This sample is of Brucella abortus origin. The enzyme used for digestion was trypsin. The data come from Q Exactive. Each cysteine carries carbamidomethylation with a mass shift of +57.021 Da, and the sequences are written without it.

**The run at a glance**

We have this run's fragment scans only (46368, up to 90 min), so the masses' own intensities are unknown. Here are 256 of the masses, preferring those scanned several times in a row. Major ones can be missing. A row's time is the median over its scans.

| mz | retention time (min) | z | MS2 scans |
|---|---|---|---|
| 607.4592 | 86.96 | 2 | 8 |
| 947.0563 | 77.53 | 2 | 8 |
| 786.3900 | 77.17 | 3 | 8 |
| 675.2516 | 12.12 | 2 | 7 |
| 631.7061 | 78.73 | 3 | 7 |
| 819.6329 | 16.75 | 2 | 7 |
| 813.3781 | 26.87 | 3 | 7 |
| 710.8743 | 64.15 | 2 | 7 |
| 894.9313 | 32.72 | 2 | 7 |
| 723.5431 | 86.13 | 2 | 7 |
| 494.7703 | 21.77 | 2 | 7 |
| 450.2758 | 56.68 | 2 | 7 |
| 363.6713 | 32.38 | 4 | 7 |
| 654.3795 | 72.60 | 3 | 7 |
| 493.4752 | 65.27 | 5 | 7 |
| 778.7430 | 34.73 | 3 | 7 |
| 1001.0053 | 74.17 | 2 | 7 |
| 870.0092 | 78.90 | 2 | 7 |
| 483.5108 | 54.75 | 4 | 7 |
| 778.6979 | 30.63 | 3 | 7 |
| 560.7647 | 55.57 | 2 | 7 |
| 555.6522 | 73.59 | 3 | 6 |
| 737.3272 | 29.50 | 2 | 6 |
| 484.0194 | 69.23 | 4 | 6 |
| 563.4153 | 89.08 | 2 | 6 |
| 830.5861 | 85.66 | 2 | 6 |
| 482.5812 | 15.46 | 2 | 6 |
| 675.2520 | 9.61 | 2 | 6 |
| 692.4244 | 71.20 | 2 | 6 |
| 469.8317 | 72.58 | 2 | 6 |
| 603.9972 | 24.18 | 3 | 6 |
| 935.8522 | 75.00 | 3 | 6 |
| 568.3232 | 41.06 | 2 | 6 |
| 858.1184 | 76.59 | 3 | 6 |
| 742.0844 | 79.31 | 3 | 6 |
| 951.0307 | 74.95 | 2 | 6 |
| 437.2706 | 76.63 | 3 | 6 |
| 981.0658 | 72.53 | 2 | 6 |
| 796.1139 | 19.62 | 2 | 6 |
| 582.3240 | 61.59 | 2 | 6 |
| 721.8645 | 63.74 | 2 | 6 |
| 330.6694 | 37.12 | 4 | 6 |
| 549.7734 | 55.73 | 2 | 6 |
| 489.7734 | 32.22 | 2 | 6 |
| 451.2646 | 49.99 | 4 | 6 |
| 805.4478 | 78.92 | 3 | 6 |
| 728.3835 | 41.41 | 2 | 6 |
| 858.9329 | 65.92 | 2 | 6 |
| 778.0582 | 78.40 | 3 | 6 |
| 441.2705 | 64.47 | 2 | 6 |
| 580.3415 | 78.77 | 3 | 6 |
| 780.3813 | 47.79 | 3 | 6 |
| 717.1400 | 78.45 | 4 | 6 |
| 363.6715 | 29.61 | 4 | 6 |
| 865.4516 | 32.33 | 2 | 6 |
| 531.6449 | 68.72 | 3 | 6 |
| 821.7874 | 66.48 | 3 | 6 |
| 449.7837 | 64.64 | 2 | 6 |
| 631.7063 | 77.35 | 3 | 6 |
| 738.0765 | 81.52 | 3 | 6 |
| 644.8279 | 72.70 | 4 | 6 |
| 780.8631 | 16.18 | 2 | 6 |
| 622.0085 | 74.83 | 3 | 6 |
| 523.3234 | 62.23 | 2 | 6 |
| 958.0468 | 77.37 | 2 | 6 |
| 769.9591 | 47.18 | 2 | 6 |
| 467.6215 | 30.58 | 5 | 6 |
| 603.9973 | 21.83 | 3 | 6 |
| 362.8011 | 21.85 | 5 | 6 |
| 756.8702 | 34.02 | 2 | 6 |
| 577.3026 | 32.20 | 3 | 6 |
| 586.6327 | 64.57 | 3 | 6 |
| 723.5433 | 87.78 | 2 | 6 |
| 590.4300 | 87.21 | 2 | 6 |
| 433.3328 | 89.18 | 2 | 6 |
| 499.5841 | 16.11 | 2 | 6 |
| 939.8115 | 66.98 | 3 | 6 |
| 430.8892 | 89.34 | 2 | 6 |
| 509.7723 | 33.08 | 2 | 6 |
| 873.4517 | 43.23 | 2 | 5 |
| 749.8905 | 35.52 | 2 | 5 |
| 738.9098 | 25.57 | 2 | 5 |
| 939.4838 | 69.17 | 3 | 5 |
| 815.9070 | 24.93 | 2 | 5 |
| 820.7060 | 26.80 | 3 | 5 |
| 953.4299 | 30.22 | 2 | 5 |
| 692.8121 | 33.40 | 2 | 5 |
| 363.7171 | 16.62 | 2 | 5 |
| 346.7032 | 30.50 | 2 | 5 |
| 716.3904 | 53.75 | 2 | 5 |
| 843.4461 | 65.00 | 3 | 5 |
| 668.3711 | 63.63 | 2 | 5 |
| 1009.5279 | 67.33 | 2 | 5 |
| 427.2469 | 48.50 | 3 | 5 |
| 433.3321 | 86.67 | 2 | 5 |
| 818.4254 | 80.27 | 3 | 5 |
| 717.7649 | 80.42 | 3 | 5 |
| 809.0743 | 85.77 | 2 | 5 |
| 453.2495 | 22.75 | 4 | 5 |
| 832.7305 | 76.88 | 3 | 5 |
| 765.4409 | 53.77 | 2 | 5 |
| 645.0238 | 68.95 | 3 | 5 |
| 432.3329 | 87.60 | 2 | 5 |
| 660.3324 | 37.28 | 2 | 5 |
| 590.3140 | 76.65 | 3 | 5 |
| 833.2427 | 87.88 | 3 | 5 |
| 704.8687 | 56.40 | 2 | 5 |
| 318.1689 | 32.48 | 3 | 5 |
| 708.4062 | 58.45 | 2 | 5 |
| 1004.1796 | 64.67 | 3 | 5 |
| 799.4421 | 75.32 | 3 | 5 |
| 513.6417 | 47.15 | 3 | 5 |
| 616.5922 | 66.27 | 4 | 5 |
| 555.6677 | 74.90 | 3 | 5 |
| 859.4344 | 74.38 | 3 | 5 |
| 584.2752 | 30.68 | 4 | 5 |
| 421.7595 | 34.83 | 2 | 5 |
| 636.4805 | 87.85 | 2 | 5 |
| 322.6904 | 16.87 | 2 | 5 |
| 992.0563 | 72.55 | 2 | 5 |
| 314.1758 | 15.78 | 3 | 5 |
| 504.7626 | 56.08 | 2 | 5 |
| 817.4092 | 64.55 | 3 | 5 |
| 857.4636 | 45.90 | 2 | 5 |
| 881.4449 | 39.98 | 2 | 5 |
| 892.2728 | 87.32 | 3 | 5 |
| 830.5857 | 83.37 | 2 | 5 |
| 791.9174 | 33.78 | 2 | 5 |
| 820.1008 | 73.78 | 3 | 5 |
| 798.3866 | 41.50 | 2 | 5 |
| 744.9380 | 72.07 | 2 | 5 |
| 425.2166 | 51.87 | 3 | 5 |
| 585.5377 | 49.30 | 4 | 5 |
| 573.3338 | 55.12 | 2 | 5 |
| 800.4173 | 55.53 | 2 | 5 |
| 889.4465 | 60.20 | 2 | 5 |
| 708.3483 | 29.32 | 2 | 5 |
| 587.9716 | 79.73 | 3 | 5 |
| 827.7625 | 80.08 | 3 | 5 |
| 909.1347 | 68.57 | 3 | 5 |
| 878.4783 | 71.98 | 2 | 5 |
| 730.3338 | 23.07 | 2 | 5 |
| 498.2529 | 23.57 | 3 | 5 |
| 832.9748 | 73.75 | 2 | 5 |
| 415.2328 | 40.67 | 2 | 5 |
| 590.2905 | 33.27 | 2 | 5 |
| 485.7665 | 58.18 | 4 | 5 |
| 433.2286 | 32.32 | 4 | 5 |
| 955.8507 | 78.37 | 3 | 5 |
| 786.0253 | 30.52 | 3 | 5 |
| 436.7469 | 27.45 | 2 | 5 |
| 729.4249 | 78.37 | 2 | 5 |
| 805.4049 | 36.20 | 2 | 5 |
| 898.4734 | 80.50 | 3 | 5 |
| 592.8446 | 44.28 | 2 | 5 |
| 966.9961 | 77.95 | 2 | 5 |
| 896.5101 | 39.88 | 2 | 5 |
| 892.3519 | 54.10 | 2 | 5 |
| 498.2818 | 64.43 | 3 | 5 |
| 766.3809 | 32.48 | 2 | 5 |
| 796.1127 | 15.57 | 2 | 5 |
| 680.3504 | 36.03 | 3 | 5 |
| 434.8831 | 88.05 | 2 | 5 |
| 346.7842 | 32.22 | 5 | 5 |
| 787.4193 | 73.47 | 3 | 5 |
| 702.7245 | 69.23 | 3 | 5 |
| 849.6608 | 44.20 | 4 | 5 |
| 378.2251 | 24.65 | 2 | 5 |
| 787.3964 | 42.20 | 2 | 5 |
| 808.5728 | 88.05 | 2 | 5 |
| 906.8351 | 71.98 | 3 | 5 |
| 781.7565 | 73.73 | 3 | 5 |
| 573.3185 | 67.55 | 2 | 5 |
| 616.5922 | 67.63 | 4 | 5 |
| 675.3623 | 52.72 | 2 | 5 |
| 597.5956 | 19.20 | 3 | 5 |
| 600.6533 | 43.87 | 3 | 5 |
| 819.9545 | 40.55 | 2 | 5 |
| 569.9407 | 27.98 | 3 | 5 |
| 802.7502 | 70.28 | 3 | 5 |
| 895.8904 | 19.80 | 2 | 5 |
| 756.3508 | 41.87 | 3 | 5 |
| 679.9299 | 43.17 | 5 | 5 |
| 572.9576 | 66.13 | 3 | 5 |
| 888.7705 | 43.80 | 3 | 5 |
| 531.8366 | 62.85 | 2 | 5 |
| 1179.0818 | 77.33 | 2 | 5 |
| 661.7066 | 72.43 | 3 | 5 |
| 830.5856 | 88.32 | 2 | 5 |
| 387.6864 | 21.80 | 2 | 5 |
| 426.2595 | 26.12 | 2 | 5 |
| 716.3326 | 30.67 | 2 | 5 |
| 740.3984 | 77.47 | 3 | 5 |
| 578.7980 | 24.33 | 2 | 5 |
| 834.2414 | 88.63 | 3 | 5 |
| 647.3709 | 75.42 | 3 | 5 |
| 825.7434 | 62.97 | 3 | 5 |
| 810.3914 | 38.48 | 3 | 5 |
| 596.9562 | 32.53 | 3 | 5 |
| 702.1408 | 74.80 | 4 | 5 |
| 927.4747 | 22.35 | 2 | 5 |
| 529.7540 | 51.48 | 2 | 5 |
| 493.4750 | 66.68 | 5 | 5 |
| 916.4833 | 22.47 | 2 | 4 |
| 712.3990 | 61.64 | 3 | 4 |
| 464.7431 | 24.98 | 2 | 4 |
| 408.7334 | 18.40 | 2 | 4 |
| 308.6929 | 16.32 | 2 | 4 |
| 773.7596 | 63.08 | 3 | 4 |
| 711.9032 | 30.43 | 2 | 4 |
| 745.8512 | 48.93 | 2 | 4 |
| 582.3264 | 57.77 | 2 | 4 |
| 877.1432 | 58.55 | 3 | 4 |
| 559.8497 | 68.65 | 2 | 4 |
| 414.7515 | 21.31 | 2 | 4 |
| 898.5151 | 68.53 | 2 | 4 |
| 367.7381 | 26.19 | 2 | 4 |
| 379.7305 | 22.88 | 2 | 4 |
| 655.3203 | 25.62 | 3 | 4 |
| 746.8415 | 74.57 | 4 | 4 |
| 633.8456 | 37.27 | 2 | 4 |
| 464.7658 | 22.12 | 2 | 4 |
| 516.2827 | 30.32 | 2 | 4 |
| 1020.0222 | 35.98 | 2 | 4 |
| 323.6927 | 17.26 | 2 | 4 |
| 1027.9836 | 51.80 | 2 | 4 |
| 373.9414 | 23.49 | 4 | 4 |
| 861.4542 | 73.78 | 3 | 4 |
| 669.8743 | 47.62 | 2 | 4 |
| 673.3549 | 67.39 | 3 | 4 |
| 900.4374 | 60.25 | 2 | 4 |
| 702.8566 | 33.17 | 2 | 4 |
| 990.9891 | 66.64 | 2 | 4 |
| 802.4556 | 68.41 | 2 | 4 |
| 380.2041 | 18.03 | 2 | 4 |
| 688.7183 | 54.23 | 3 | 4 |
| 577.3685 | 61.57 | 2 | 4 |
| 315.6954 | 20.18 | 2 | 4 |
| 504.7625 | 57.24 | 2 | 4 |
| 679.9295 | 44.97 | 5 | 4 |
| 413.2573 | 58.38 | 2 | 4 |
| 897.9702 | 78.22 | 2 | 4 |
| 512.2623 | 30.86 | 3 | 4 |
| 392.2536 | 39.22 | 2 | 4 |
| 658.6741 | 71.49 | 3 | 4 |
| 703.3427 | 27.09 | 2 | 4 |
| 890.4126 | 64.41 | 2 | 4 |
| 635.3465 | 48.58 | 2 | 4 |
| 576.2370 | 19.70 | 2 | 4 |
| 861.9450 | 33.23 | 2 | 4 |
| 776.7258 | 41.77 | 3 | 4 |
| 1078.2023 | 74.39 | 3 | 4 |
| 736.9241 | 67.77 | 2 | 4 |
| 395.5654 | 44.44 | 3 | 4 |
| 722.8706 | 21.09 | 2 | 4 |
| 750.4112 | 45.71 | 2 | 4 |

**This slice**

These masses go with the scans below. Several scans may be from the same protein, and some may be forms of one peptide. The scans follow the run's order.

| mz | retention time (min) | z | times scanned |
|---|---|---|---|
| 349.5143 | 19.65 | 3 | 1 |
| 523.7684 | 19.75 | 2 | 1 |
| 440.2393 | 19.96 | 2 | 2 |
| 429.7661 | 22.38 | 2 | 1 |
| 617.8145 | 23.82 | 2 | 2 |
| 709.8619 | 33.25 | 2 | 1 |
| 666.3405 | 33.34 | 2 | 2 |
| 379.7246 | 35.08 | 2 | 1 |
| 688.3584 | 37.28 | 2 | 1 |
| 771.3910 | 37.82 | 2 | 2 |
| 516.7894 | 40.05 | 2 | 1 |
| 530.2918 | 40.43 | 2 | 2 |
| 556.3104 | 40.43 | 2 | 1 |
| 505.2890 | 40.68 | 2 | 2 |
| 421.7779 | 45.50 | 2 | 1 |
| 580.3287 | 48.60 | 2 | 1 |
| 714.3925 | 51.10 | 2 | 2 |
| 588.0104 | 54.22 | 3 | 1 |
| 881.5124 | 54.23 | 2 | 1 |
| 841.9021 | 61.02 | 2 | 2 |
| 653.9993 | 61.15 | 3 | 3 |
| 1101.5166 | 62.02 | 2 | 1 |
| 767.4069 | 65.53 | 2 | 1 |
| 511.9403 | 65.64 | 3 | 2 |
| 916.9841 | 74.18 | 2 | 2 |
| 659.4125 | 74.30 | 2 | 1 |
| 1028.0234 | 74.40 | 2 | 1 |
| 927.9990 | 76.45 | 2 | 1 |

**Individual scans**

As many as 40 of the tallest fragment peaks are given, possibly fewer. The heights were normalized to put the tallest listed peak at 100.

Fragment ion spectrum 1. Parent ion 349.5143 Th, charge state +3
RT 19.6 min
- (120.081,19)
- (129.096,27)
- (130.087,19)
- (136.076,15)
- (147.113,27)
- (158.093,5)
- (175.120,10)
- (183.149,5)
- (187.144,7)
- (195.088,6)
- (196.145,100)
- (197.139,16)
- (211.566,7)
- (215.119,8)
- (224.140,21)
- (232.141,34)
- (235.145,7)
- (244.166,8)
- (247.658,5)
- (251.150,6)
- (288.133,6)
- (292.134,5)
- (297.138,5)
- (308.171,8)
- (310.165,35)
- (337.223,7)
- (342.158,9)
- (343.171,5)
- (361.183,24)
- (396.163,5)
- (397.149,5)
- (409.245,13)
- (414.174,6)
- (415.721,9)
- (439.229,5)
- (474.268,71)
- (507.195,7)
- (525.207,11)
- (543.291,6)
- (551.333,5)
Peak labels:
ion	m/z
y1+ +K	147.11
y3+ +VY	409.25
b4+	397.15
b5+ +Q	525.21
y1-NH3+	130.09
b5-H2O+	507.20
immonium Y	136.08
Peptide matches:
1) DGHSQLVYK 98%

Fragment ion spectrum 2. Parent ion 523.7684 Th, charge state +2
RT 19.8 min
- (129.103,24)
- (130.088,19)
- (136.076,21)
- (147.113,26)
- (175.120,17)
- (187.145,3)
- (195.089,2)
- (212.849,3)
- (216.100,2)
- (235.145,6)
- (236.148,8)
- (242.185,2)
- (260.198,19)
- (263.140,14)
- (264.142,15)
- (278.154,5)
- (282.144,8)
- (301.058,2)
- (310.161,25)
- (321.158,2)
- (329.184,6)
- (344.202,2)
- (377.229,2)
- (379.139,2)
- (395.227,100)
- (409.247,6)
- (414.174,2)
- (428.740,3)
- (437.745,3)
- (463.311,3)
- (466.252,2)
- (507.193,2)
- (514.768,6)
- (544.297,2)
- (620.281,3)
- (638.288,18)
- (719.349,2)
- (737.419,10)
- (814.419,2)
Peak labels:
ion	m/z
y1+ +K	147.11
y3+ +VY	409.25
y6+ +SQL	737.42
y7++ +H	437.75
y8++ +G	466.25
b6+	638.29
y1-H2O+	129.10
y1-NH3+	130.09
y7-H2O++	428.74
b4-H2O+	379.14
b5-H2O+	507.19
b6-H2O+	620.28
b7-H2O+	719.35
prec-H2O++	514.77
internal SQL	329.18
immonium Y	136.08
Peptide matches:
1) DGHSQLVYK 99%

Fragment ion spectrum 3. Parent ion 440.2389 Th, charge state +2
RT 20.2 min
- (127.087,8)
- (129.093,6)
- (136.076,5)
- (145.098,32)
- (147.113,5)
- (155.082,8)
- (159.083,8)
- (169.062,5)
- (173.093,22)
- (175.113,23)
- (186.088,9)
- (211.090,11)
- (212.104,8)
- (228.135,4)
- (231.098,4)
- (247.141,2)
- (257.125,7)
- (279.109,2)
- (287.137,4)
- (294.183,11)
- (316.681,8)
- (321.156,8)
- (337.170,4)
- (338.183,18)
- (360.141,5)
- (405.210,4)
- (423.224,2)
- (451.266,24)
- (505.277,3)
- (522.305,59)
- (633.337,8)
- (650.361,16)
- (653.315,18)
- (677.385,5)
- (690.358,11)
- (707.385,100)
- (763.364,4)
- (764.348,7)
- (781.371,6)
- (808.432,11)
Peak labels:
ion	m/z
y2+ +YR	338.18
y3+ +L	451.27
y4+ +A	522.31
y5+ +Q	650.36
y6+ +G	707.39
y7+ +T	808.43
b2+ +AT	173.09
y2-NH3+	321.16
y4-NH3+	505.28
y5-NH3+	633.34
y6-NH3+	690.36
b2-H2O+	155.08
b3-H2O+	212.10
a2+	145.10
internal GQ	186.09
internal GQA	257.13
internal TGQ	287.14
immonium Y	136.08
Peptide matches:
1) ATGQALYR 99%

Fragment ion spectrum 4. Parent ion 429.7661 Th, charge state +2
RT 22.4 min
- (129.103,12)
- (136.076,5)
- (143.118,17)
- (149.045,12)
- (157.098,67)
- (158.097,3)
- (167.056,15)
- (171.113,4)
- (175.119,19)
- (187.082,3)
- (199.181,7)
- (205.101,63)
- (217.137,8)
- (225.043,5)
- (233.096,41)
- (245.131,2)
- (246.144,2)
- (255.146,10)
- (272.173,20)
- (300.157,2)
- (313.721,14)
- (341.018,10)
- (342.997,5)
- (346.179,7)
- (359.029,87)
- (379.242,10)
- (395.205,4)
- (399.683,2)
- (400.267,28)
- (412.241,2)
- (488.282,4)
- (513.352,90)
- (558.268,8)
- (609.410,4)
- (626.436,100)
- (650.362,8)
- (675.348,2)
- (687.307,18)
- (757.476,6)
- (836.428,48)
Peak labels:
ion	m/z
y1+ +R	175.12
y2+ +P	272.17
y3+ +K	400.27
y4+ +L	513.35
y5+ +I	626.44
y5++	313.72
y6+ +M	757.48
y6++	379.24
b2+ +TM	233.10
b3+ +I	346.18
y2-NH3+	255.15
y5-NH3+	609.41
a2+	205.10
internal MI-CO	217.14
internal MI	245.13
Peptide matches:
1) TMILKPR 99%
Probably mixed in: AVEYYGR, 2+, precursor 429.21. Ions: b2+ 171.11, b3+ 300.16, y3+ 395.21, y4+ 558.27, y5+ 687.31

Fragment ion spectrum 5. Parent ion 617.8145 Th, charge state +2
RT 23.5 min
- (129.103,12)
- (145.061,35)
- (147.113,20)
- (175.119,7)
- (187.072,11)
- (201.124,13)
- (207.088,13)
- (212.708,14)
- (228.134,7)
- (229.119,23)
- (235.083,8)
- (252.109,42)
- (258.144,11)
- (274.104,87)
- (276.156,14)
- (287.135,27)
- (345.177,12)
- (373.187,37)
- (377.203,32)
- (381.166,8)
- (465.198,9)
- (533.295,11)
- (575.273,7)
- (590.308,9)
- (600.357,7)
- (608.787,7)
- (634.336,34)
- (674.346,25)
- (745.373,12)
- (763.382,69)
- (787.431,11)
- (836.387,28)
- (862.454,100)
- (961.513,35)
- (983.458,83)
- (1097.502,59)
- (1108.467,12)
Peak labels:
ion	m/z
y1+ +K	147.11
y2+ +E	276.16
y3+ +T	377.20
y5+ +GV	533.30
y6+ +T	634.34
y7+ +E	763.38
y8+ +V	862.45
y9+ +V	961.51
b2+ +SG	145.06
b3+ +E	274.10
y1-H2O+	129.10
y2-H2O+	258.14
y7-H2O+	745.37
y7-H2O++	373.19
internal GE	187.07
internal VT	201.12
internal EV	229.12
Peptide matches:
1) SGEVVETGVTEK 99%

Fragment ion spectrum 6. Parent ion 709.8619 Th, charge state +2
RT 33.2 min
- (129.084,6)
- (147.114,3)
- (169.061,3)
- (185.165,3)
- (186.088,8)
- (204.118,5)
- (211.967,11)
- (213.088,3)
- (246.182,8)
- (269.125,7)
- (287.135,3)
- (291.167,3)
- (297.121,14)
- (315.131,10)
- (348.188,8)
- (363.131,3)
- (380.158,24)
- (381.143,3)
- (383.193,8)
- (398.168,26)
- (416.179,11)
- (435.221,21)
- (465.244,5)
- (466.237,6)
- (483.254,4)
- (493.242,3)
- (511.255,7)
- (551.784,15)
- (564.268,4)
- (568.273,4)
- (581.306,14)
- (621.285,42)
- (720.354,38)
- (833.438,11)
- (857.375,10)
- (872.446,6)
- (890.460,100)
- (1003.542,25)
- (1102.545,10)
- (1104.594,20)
Peak labels:
ion	m/z
y1+ +K	147.11
y3+ +SG	291.17
y4+ +G	348.19
y5+ +S	435.22
y6+ +E	564.27
y7+ +G	621.29
y8+ +V	720.35
y9+ +I	833.44
y10+ +G	890.46
y11+ +I	1003.54
y12+ +T	1104.59
b3+ +EGQ	315.13
b4+ +T	416.18
y10-H2O+	872.45
b2-H2O+	169.06
b3-H2O+	297.12
b4-H2O+	398.17
b5-H2O+	511.26
b6-H2O+	568.27
a3+	287.14
internal GQ	186.09
Peptide matches:
1) EGQTIGIVGESGSGK 99%

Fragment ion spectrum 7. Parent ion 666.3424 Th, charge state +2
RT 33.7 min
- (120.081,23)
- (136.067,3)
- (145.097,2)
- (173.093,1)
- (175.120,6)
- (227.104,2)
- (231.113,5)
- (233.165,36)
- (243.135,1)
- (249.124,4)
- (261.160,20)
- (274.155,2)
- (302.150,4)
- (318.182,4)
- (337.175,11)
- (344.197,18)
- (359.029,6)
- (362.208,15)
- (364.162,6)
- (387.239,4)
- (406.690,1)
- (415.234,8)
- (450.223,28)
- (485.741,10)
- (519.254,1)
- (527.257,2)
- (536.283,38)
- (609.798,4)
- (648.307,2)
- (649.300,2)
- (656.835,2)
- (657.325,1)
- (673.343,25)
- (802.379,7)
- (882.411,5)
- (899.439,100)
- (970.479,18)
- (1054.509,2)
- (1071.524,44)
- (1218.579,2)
Peak labels:
ion	m/z
y1+ +R	175.12
y4+ +PYT	536.28
y5+ +H	673.34
y5++	337.18
y6+ +E	802.38
y7+ +P	899.44
y7++	450.22
y8+ +A	970.48
y8++	485.74
y9+ +T	1071.52
y10++ +F	609.80
b2+ +LF	261.16
b3+ +T	362.21
y4-NH3+	519.25
y7-NH3+	882.41
y9-H2O++	527.26
b3-H2O+	344.20
b4-H2O+	415.23
a2+	233.17
internal TA-CO	145.10
internal TA	173.09
internal PE	227.10
internal FT-H2O	231.11
internal FT	249.12
internal PEH	364.16
immonium F	120.08
Peptide matches:
1) LFTAPEHPYTR 99%

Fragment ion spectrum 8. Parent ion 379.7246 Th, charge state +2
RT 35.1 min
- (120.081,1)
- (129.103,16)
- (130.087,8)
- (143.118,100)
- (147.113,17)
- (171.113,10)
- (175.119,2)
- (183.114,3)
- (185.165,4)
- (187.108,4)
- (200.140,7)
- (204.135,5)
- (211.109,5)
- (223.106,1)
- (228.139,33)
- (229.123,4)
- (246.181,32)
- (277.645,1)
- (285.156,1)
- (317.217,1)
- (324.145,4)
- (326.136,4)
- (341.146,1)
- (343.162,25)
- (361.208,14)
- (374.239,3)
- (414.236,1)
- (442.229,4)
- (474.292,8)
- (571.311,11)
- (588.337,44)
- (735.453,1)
Peak labels:
ion	m/z
y1+ +K	147.11
y2+ +V	246.18
y3+ +D	361.21
y4+ +L	474.29
y5+ +N	588.34
b2+ +GI	171.11
b3+ +N	285.16
y1-H2O+	129.10
y1-NH3+	130.09
y5-NH3+	571.31
a2+	143.12
internal NLD	343.16
internal NLDV	442.23
Peptide matches:
1) GINLDVK 99%

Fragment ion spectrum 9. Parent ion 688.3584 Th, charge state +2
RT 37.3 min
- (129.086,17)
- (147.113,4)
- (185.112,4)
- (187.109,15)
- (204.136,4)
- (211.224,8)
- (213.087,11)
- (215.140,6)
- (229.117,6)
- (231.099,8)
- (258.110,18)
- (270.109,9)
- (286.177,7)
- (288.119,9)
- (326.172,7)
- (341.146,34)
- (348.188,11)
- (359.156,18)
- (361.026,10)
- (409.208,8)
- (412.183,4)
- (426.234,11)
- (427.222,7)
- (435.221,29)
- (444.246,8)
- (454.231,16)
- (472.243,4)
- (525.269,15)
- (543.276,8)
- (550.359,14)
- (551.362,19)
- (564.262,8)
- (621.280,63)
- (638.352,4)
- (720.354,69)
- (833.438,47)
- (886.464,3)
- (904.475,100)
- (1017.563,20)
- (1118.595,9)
Peak labels:
ion	m/z
y1+ +K	147.11
y2+ +G	204.14
y4+ +GS	348.19
y5+ +S	435.22
y6+ +E	564.26
y7+ +G	621.28
y8+ +V	720.35
y9+ +I	833.44
y10+ +A	904.48
y11+ +I	1017.56
y12+ +T	1118.60
b3+ +AGE	258.11
b4+ +T	359.16
b5+ +I	472.24
b6+ +A	543.28
y2-NH3+	187.11
y10-H2O+	886.46
b4-H2O+	341.15
b5-H2O+	454.23
b6-H2O+	525.27
b7-H2O+	638.35
a5+	444.25
internal ET-H2O	213.09
internal TI	215.14
internal ET	231.10
internal GET-H2O	270.11
internal TIA	286.18
internal GET	288.12
Peptide matches:
1) AGETIAIVGESGSGK 99%

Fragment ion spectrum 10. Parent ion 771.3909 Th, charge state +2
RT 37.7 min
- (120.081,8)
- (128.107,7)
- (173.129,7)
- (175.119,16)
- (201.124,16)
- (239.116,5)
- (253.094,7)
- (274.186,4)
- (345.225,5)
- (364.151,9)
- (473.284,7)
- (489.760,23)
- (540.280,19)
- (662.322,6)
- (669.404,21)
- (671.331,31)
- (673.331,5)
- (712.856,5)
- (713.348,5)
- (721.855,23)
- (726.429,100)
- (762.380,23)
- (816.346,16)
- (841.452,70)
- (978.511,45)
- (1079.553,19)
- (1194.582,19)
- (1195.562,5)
Peak labels:
ion	m/z
y1+ +R	175.12
y2+ +V	274.19
y3+ +A	345.23
y4+ +Q	473.28
y6+ +PV	669.40
y7+ +G	726.43
y8+ +D	841.45
y9+ +H	978.51
y9++	489.76
y10+ +T	1079.55
y10++	540.28
y11+ +D	1194.58
y12++ +F	671.33
y13++ +T	721.86
b2+ +VT	201.12
b7+	816.35
y12-H2O++	662.32
y13-H2O++	712.86
y13-NH3++	713.35
a2+	173.13
prec-H2O++	762.38
internal TH	239.12
internal HD	253.09
internal TFD	364.15
immonium F	120.08
Peptide matches:
1) VTFDTHDGPVQAVR 99%

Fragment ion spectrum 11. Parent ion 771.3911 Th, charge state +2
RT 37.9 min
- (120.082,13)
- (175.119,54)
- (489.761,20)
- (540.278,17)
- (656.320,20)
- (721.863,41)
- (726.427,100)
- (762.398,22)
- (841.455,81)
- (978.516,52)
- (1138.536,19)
The same precursor as scan 10 and at about the same time. Shared peaks include scan 10's y1+, y7+, y8+, y9+, y9++, y10++ and y13++.
Peak labels:
ion	m/z
y1+ +R	175.12
y7+	726.43
y8+ +D	841.46
y9+ +H	978.52
y9++	489.76
y10++ +T	540.28
y13++ +TFD	721.86
immonium F	120.08
Peptide matches:
1) VTFDTHDGPVQAVR 90%

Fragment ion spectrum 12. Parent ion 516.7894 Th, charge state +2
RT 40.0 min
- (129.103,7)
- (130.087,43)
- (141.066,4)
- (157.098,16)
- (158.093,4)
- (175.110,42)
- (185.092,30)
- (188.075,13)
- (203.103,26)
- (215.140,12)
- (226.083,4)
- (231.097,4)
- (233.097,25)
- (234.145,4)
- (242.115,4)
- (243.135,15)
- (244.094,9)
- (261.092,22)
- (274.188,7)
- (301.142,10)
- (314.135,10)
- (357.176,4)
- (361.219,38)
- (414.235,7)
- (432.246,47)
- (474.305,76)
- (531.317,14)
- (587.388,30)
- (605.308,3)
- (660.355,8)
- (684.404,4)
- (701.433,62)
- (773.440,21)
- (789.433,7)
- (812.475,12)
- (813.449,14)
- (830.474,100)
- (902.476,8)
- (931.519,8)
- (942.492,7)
Peak labels:
ion	m/z
y2+ +VR	274.19
y3+ +S	361.22
y4+ +L	474.31
y5+ +I	587.39
y6+ +N	701.43
y7+ +E	830.47
y8+ +T	931.52
b2+ +TT	203.10
y1-NH3+	158.09
y6-NH3+	684.40
y7-NH3+	813.45
b2-H2O+	185.09
b3-H2O+	314.14
a2+	175.11
internal EN-H2O	226.08
internal TE	231.10
internal EN	244.09
internal ENI	357.18
Peptide matches:
1) TTENILSVR 99%
Probably mixed in: MELEVPTSK, 2+, precursor 517.27. Ions: y2+ 234.15, b2+ 261.09, y4+ 432.25, y5+ 531.32, y6+ 660.36, y7+ 773.44

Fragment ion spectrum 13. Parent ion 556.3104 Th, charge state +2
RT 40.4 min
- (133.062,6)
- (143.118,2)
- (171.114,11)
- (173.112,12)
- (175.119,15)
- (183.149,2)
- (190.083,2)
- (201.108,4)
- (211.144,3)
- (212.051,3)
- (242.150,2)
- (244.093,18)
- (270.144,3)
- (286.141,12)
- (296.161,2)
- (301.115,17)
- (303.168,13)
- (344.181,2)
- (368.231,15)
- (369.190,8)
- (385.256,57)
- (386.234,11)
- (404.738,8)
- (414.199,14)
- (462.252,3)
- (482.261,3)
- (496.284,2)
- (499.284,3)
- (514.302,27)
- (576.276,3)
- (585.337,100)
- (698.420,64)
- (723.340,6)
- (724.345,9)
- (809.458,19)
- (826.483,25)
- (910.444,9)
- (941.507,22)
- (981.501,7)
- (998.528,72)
Peak labels:
ion	m/z
y1+ +R	175.12
y3+ +PL	385.26
y4+ +E	514.30
y5+ +A	585.34
y6+ +L	698.42
y7+ +Q	826.48
y8+ +D	941.51
y9+ +G	998.53
b2+ +IG	171.11
b3+ +D	286.14
b4+ +Q	414.20
y3-NH3+	368.23
y4-H2O+	496.28
y7-NH3+	809.46
y7-H2O++	404.74
y8-H2O++	462.25
y9-NH3+	981.50
a2+	143.12
internal PL-CO	183.15
internal PL	211.14
internal QL	242.15
internal DQ	244.09
internal GDQ	301.12
Peptide matches:
1) IGDQLAEPLR 99%

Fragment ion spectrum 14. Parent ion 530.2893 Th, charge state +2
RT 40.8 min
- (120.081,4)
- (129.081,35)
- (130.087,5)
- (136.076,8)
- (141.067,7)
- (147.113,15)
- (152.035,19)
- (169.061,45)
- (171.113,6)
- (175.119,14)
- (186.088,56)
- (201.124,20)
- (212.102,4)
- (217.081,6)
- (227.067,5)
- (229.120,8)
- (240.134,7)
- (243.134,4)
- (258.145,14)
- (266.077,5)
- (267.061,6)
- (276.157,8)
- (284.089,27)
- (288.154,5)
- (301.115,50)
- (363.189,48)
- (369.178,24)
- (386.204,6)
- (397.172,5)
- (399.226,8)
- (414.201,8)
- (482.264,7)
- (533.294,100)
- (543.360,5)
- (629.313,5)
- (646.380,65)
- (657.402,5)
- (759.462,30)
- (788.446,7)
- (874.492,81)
Peak labels:
ion	m/z
y1+ +K	147.11
y2+ +E	276.16
y3+ +S	363.19
y5+ +GL	533.29
y6+ +I	646.38
y7+ +L	759.46
y8+ +D	874.49
b2+ +GQ	186.09
b3+ +D	301.12
b4+ +L	414.20
y1-NH3+	130.09
y2-H2O+	258.15
b2-NH3+	169.06
b3-NH3+	284.09
b4-NH3+	397.17
a4+	386.20
internal IG	171.11
internal LS	201.12
internal SE	217.08
internal DL	229.12
internal DLIG	399.23
Peptide matches:
1) GQDLIGLSEK 99%

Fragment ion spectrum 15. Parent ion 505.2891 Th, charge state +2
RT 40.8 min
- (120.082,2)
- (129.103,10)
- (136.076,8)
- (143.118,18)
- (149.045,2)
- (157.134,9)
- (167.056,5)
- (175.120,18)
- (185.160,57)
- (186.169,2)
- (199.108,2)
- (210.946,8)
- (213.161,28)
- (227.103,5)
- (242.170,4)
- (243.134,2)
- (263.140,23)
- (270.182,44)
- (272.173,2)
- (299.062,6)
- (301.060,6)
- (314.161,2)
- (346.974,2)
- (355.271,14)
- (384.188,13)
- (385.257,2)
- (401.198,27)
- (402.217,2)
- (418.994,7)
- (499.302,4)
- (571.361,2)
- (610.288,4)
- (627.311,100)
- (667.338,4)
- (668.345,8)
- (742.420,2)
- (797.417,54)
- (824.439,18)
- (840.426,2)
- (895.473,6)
Peak labels:
ion	m/z
y1+ +R	175.12
y5+	627.31
y5++	314.16
y7+ +GI	797.42
b2+ +LV	213.16
b3+ +G	270.18
y3-NH3+	384.19
y5-NH3+	610.29
internal PE-CO	199.11
internal PE	227.10
Peptide matches:
1) LVGIPEPER 95%

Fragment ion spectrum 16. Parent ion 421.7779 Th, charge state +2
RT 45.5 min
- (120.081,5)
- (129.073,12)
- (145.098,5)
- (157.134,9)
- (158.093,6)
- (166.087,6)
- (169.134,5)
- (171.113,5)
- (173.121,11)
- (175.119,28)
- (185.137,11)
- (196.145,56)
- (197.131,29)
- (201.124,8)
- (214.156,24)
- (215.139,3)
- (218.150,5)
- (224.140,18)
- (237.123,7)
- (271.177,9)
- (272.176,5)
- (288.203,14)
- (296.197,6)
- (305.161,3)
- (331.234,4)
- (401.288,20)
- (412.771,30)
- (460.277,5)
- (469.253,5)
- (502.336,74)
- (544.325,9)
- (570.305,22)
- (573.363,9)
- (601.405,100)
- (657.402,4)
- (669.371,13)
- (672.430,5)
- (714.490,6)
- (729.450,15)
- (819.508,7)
Peak labels:
ion	m/z
y1+ +R	175.12
y2+ +L	288.20
y3+ +L	401.29
y4+ +T	502.34
y5+ +V	601.41
y6+ +I	714.49
y1-NH3+	158.09
y2-NH3+	271.18
b2-H2O+	224.14
a2+	214.16
prec-H2O++	412.77
internal VT	201.12
internal TL	215.14
Peptide matches:
1) QIVTLLR 99%

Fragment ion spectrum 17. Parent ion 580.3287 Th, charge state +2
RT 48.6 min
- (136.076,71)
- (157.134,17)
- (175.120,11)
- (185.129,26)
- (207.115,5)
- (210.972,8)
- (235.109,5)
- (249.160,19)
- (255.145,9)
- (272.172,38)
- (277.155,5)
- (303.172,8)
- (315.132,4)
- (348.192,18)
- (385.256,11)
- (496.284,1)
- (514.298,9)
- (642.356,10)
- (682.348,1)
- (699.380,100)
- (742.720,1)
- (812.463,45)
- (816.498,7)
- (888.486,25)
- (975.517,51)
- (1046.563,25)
Peak labels:
ion	m/z
y1+ +R	175.12
y2+ +P	272.17
y3+ +L	385.26
y4+ +E	514.30
y5+ +Q	642.36
y6+ +G	699.38
y7+ +L	812.46
y8+ +Y	975.52
y9+ +A	1046.56
b2+ +IA	185.13
b3+ +Y	348.19
b8+	888.49
y2-NH3+	255.15
y4-H2O+	496.28
y6-NH3+	682.35
a2+	157.13
internal AY-CO	207.12
internal AY	235.11
internal YL-CO	249.16
internal YL	277.16
internal GQE	315.13
immonium Y	136.08
Peptide matches:
1) IAYLGQELPR 99%

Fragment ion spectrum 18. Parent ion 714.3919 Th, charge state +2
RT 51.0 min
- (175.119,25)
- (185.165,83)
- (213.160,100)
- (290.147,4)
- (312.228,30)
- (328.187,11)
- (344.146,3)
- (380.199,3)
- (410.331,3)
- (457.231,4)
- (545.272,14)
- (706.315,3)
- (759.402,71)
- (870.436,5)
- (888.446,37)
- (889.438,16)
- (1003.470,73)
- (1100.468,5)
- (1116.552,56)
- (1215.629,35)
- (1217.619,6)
Peak labels:
ion	m/z
y1+ +R	175.12
y2+ +D	290.15
y7+	759.40
y8+ +E	888.45
y9+ +D	1003.47
y10+ +L	1116.55
y11+ +V	1215.63
b2+ +VI	213.16
b3+ +V	312.23
y8-H2O+	870.44
a2+	185.17
internal VLD	328.19
internal VLDE	457.23
Peptide matches:
1) VIVLDEPTSALDR 99%

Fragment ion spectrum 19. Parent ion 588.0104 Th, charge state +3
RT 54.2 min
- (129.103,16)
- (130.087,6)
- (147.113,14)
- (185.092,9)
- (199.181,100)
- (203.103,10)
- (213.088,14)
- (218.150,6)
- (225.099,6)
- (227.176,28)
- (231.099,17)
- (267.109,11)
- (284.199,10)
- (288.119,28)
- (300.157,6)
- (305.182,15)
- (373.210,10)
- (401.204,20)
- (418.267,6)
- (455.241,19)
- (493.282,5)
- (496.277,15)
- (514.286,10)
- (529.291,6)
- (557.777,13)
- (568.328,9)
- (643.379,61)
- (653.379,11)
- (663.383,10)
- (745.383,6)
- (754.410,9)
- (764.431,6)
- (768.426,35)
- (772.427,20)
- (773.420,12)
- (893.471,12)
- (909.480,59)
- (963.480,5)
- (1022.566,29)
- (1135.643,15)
Peak labels:
ion	m/z
y1+ +K	147.11
y2+ +A	218.15
y3+ +S	305.18
y4+ +L	418.27
y6+ +PQ	643.38
y7+ +E	772.43
y8+ +H	909.48
y8++	455.24
y9+ +I	1022.57
y10+ +L	1135.64
y10++	568.33
y12++ +GL	653.38
y14++ +TE	768.43
b2+ +II	227.18
b5+ +TEG	514.29
y1-H2O+	129.10
y1-NH3+	130.09
y7-H2O+	754.41
b5-H2O+	496.28
b14-NH3++	764.43
a2+	199.18
internal TE-CO	203.10
internal TE-H2O	213.09
internal TE	231.10
internal HE	267.11
internal GLL	284.20
internal TEG	288.12
internal EGL	300.16
internal ITEG	401.20
Peptide matches:
1) IITEGLLIHEPQLSAK 99%

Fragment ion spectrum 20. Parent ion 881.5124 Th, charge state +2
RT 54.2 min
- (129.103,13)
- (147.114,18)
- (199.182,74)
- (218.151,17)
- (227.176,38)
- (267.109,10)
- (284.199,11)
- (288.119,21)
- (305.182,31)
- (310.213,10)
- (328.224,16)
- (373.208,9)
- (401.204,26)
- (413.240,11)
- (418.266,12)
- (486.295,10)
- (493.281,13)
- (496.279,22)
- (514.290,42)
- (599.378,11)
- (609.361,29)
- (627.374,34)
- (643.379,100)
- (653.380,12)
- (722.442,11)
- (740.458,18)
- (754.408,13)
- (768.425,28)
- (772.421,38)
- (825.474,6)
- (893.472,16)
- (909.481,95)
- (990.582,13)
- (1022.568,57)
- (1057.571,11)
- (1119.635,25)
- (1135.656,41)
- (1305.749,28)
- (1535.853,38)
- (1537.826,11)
The same neutral mass as scan 19, in a different charge state and at about the same time. The peaks in common include scan 19's y4+, y6+, y7+, y8+, y9+, y10+, y12++ and y14++.
Peak labels:
ion	m/z
y1+ +K	147.11
y2+ +A	218.15
y3+ +S	305.18
y4+ +L	418.27
y6+ +PQ	643.38
y7+ +E	772.42
y8+ +H	909.48
y9+ +I	1022.57
y10+ +L	1135.66
y12+ +GL	1305.75
y12++	653.38
y14+ +TE	1535.85
y14++	768.43
b2+ +II	227.18
b3+ +T	328.22
b5+ +EG	514.29
b6+ +L	627.37
b7+ +L	740.46
b10+ +IHE	1119.64
y1-H2O+	129.10
y7-H2O+	754.41
b3-H2O+	310.21
b5-H2O+	496.28
b6-H2O+	609.36
b7-H2O+	722.44
a2+	199.18
a5+	486.30
a6+	599.38
internal HE	267.11
internal GLL	284.20
internal TEG	288.12
internal ITEG	401.20
internal EGLL	413.24
internal LIHE	493.28
Peptide matches:
1) IITEGLLIHEPQLSAK 99%

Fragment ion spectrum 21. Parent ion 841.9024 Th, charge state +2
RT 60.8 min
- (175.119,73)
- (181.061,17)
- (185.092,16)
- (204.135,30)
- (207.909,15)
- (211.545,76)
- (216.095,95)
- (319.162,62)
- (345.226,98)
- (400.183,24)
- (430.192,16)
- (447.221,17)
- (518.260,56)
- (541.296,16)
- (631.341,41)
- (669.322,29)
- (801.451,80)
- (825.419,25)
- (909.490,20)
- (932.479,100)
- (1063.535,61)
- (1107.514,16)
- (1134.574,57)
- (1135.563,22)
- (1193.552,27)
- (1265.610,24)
Peak labels:
ion	m/z
y2+ +GK	204.14
y3+ +N(deam)	319.16
y4+ +Q	447.22
y5+ +A	518.26
y6+ +L	631.34
y8+ +GL	801.45
y9+ +M	932.48
y10+ +M	1063.54
y11+ +A	1134.57
y12+ +M	1265.61
b2+ +SQ	216.10
y4-NH3+	430.19
b4-H2O+	400.18
Peptide matches:
1) SQTTMAMMGLLAQN(deam)GK 99%

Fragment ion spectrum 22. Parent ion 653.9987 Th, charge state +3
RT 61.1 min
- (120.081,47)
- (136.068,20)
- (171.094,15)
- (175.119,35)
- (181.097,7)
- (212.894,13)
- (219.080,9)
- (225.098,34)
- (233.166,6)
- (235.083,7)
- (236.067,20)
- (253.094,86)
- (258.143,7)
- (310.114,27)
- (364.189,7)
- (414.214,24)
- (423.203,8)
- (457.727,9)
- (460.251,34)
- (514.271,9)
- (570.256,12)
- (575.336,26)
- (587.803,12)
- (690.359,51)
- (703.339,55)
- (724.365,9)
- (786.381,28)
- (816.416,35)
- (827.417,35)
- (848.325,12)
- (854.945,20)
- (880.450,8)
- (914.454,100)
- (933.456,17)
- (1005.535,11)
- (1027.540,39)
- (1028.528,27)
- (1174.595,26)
Peak labels:
ion	m/z
y1+ +R	175.12
y5+	575.34
y6+ +D	690.36
y7+ +H	827.42
y7++	414.21
y8+ +S	914.45
y8++	457.73
y9+ +I	1027.54
y9++	514.27
y10+ +F	1174.60
y10++	587.80
b2+ +DH	253.09
b3+ +G	310.11
b4+ +L	423.20
b7+ +SYL	786.38
b8+ +F	933.46
b2-H2O+	235.08
b9-H2O+	1028.53
a2+	225.10
internal GLS	258.14
internal LSY	364.19
immonium F	120.08
Peptide matches:
1) DHGLSYLFISHDMAVVR 99%

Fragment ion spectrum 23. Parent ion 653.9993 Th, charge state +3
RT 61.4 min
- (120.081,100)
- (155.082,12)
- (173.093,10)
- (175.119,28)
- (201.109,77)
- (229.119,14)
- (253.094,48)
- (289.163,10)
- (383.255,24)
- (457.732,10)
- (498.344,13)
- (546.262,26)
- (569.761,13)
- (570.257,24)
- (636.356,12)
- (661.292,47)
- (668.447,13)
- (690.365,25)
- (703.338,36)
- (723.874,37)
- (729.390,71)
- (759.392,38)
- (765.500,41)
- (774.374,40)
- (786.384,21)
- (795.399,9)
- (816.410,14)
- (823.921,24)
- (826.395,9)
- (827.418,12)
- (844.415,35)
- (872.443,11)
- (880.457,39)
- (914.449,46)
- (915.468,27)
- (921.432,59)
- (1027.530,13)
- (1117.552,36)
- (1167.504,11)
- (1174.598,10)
The same precursor as scan 22 and at about the same time. The peaks in common include that scan's b7+, y1+, y6+, y7+, y8+, y8++, y9+ and y10+.
Peak labels:
ion	m/z
y1+ +R	175.12
y6+	690.37
y7+ +H	827.42
y8+ +S	914.45
y8++	457.73
y9+ +I	1027.53
y10+ +F	1174.60
b2+ +DH	253.09
b7+	786.38
immonium F	120.08
Peptide matches:
1) DHGLSYLFISHDMAVVR 90%

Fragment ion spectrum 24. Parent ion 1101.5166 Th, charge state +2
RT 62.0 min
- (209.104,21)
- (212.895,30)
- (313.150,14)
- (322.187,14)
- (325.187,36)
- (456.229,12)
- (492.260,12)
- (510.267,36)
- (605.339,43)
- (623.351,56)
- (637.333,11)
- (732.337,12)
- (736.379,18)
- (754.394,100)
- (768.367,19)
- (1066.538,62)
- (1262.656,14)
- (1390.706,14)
Peak labels:
ion	m/z
b2+ +HA	209.10
b3+ +I	322.19
b5+ +ST	510.27
b6+ +I	623.35
b7+ +M	754.39
b10+ +PSQ	1066.54
b12+ +PV	1262.66
b13+ +Q	1390.71
b5-H2O+	492.26
b6-H2O+	605.34
b7-H2O+	736.38
internal PSQ	313.15
internal QPV	325.19
internal PVQM	456.23
internal PSQPVQ	637.33
internal PVQMFE	732.34
Peptide matches:
1) HAISTIMPSQPVQMFEGEEA 90%

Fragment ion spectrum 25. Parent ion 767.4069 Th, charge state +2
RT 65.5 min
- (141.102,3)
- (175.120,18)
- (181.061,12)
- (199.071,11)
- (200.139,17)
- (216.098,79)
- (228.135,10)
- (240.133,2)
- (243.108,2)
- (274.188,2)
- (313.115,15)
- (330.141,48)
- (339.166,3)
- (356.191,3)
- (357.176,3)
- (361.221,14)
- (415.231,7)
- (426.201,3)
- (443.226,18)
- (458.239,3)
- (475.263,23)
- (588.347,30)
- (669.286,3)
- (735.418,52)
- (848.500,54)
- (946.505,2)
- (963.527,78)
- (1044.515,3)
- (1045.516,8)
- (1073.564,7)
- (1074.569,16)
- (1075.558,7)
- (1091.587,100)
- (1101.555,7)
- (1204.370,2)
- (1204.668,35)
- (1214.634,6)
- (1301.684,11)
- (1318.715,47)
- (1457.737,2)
Peak labels:
ion	m/z
y1+ +R	175.12
y2+ +V	274.19
y3+ +S	361.22
y4+ +N	475.26
y5+ +L	588.35
y6+ +F	735.42
y7+ +L	848.50
y8+ +D	963.53
y9+ +Q	1091.59
y10+ +L	1204.67
y11+ +N	1318.72
b2+ +SQ	216.10
b3+ +N	330.14
b4+ +L	443.23
y4-NH3+	458.24
y8-NH3+	946.51
y9-NH3+	1074.57
y11-NH3+	1301.68
b2-NH3+	199.07
b3-NH3+	313.12
b4-NH3+	426.20
b6-NH3+	669.29
a4+	415.23
internal NL-CO	200.14
internal NL	228.14
internal QN	243.11
internal QNL	356.19
internal LQD	357.18
Peptide matches:
1) SQNLQDLFLNSVR 99%

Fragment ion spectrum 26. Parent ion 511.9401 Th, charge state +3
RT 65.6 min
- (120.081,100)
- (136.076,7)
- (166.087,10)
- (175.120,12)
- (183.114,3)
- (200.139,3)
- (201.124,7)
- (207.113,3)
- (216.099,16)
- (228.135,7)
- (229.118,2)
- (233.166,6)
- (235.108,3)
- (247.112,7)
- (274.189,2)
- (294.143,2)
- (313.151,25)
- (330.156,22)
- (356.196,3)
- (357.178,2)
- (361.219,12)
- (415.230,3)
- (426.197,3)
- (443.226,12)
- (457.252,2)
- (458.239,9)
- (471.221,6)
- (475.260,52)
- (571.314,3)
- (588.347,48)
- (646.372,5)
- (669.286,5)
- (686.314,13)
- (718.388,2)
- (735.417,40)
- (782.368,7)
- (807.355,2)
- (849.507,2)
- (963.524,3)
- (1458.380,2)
The same neutral mass as scan 25, in a different charge state and at about the same time. Shared peaks include that scan's b4+, y1+, y2+, y3+, y4+, y5+, y6+ and y8+.
Peak labels:
ion	m/z
y1+ +R	175.12
y2+ +V	274.19
y3+ +S	361.22
y4+ +N	475.26
y5+ +L	588.35
y6+ +F	735.42
y8+ +DL	963.52
b2+ +SQ	216.10
b4+ +NL	443.23
b6+ +QD	686.31
y4-H2O+	457.25
y4-NH3+	458.24
y6-NH3+	718.39
b4-NH3+	426.20
b6-NH3+	669.29
b7-NH3+	782.37
a4+	415.23
internal NL-CO	200.14
internal DL-CO	201.12
internal NL	228.14
internal DL	229.12
internal QNL	356.20
internal LQD	357.18
internal NLQD	471.22
immonium F	120.08
Peptide matches:
1) SQNLQDLFLNSVR 99%

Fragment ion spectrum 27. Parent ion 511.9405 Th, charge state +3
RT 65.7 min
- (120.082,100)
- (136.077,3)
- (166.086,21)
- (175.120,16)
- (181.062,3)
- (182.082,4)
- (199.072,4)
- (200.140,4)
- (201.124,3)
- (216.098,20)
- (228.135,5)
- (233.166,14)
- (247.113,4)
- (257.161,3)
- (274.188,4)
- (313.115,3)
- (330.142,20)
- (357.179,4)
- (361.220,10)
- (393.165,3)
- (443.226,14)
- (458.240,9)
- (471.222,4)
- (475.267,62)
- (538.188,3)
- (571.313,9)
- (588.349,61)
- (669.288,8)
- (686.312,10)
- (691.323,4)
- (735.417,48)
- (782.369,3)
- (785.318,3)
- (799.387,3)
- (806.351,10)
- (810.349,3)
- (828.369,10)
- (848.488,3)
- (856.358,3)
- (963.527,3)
Same neutral mass as scan 25, in a different charge state and at about the same time. The peaks in common include scan 25's b4+, y1+, y2+, y3+, y4+, y5+, y6+ and y8+.
Peak labels:
ion	m/z
y1+ +R	175.12
y2+ +V	274.19
y3+ +S	361.22
y4+ +N	475.27
y5+ +L	588.35
y6+ +F	735.42
y8+ +DL	963.53
b2+ +SQ	216.10
b3+ +N	330.14
b4+ +L	443.23
b6+ +QD	686.31
y2-NH3+	257.16
y4-NH3+	458.24
b2-NH3+	199.07
b3-NH3+	313.12
b6-NH3+	669.29
b7-NH3+	782.37
internal NL-CO	200.14
internal NL	228.14
internal LQD	357.18
internal NLQD	471.22
immonium F	120.08
Peptide matches:
1) SQNLQDLFLNSVR 99%

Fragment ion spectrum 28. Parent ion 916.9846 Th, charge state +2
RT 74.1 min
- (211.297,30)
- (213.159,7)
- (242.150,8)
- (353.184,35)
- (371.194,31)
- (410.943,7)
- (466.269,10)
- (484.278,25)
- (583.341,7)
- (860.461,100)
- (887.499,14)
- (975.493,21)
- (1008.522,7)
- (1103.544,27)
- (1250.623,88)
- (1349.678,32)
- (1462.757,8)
Peak labels:
ion	m/z
y8+	860.46
y9+ +D	975.49
y10+ +Q	1103.54
y11+ +F	1250.62
y12+ +V	1349.68
y13+ +L	1462.76
b3+ +ELQ	371.19
b4+ +L	484.28
b5+ +V	583.34
b3-H2O+	353.18
b4-H2O+	466.27
internal LV	213.16
internal LQ	242.15
Peptide matches:
1) ELQLVFQDPFGSLSPR 90%

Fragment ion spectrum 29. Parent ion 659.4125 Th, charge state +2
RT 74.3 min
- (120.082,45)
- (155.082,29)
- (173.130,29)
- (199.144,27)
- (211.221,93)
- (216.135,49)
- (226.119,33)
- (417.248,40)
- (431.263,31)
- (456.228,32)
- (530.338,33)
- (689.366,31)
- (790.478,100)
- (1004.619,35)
Peak labels:
ion	m/z
y4+	417.25
y5+ +I	530.34
y7+ +FL	790.48
y9+ +TI	1004.62
a2+	173.13
immonium F	120.08
Peptide matches:
1) ISLTIFLINGVK 90%

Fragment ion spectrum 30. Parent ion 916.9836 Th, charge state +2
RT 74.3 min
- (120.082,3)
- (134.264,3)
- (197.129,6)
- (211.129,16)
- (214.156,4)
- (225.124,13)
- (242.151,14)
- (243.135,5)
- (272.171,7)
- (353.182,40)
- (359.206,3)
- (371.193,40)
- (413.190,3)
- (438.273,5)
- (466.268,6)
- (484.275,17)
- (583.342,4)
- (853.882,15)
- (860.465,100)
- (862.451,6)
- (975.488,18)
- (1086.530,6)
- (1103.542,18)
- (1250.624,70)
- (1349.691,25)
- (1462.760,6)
The same precursor as scan 28 and at about the same time. Shared peaks include scan 28's b4+, b5+, y8+, y9+, y10+, y11+, y12+ and y13+.
Peak labels:
ion	m/z
y2+ +PR	272.17
y3+ +S	359.21
y8+	860.47
y9+ +D	975.49
y10+ +Q	1103.54
y11+ +F	1250.62
y12+ +V	1349.69
y13+ +L	1462.76
b2+ +EL	243.14
b3+ +Q	371.19
b4+ +L	484.28
b5+ +V	583.34
y10-NH3+	1086.53
b2-H2O+	225.12
b3-H2O+	353.18
b4-H2O+	466.27
internal LQ-CO	214.16
internal LQ	242.15
immonium F	120.08
Peptide matches:
1) ELQLVFQDPFGSLSPR 99%

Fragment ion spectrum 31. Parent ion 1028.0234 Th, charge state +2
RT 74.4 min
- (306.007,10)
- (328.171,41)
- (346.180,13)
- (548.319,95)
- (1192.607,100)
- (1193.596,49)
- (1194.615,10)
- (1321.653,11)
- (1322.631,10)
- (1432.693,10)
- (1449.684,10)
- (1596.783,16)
Peak labels:
ion	m/z
y4+	548.32
y10+	1192.61
y11+ +E	1321.65
y13+ +FQ	1596.78
b3+ +ITM	346.18
y12-NH3+	1432.69
b3-H2O+	328.17
Peptide matches:
1) ITMIFQEPMTSLDPLYR 90%

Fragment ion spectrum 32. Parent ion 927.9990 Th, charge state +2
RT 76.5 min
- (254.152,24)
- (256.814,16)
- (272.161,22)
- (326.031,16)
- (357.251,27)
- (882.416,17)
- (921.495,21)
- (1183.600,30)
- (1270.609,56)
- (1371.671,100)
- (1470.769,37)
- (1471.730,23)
Peak labels:
ion	m/z
y7+	921.50
y9+ +FD	1183.60
y10+ +S	1270.61
y11+ +T	1371.67
y12+ +V	1470.77
b3+ +LTG	272.16
b3-H2O+	254.15
Peptide matches:
1) LTGIVTSFDNFCVLLR 90%

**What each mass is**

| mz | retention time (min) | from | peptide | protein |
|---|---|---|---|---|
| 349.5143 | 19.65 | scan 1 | DGHSQLVYK | hfq |
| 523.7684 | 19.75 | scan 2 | DGHSQLVYK | hfq |
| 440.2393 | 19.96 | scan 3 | ATGQALYR | Nickel import system ATP-binding protein NikD (Q577T9) |
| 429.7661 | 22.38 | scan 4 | TMILKPR | Nickel import system ATP-binding protein NikD (Q577T9) |
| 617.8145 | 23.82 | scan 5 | SGEVVETGVTEK | Nickel import system ATP-binding protein NikD (Q577T9) |
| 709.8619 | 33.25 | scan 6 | EGQTIGIVGESGSGK | Nickel import system ATP-binding protein NikD (Q577T9) |
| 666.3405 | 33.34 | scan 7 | LFTAPEHPYTR | Nickel import system ATP-binding protein NikD (Q577T9) |
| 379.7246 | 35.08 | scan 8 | GINLDVK | Nickel import system ATP-binding protein NikD (Q577T9) |
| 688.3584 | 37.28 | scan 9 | AGETIAIVGESGSGK | Nickel import system ATP-binding protein NikD (Q577T9) |
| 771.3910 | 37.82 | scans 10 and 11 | VTFDTHDGPVQAVR | Nickel import system ATP-binding protein NikD (Q577T9) |
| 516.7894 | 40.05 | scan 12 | TTENILSVR | Nickel import system ATP-binding protein NikD (Q577T9) |
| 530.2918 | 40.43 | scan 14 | GQDLIGLSEK | Nickel import system ATP-binding protein NikD (Q577T9) |
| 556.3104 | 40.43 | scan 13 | IGDQLAEPLR | Nickel import system ATP-binding protein NikD (Q577T9) |
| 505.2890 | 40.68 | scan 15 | LVGIPEPER | Nickel import system ATP-binding protein NikD (Q577T9) |
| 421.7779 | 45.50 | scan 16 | QIVTLLR | Nickel import system ATP-binding protein NikD (Q577T9) |
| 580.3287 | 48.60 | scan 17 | IAYLGQELPR | Nickel import system ATP-binding protein NikD (Q577T9) |
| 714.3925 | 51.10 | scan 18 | VIVLDEPTSALDR | Nickel import system ATP-binding protein NikD (Q577T9) |
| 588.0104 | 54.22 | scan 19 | IITEGLLIHEPQLSAK | Nickel import system ATP-binding protein NikD (Q577T9) |
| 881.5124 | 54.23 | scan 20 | IITEGLLIHEPQLSAK | Nickel import system ATP-binding protein NikD (Q577T9) |
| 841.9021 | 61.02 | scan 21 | SQTTMAMMGLLAQN(deam)GK | Nickel import system ATP-binding protein NikD (Q577T9) |
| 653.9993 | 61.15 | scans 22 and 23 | DHGLSYLFISHDMAVVR | Nickel import system ATP-binding protein NikD (Q577T9) |
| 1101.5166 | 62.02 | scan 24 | HAISTIMPSQPVQMFEGEEA | hfq |
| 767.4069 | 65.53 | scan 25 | SQNLQDLFLNSVR | hfq |
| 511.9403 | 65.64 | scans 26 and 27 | SQNLQDLFLNSVR | hfq |
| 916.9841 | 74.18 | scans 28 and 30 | ELQLVFQDPFGSLSPR | Nickel import system ATP-binding protein NikD (Q577T9) |
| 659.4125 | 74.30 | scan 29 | ISLTIFLINGVK | hfq |
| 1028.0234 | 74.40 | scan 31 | ITMIFQEPMTSLDPLYR | Nickel import system ATP-binding protein NikD (Q577T9) |
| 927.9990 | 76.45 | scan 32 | LTGIVTSFDNFCVLLR | hfq |

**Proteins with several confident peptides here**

- Scans 1, 2, 24, 25, 26, 27, 29 and 32: 5 peptides of RNA-binding protein Hfq (hfq, P0C107). These scans cover residues 5-17, 21-48 and 50-78 of its 78 residues.
- Scans 3, 4, 5, 6, 7, 8, 9, 10, 11, 12, 13, 14, 15, 16, 17, 18, 19, 20, 21, 22, 23, 28, 30 and 31: 20 peptides of Nickel import system ATP-binding protein NikD (BruAb2_0688, Q577T9). These scans cover residues 2-10, 14-83, 93-119, 139-147, 231-253, 309-323, 340-349, 360-375, 381-396, 436-455, 460-466 and 471-487 of its 536 residues.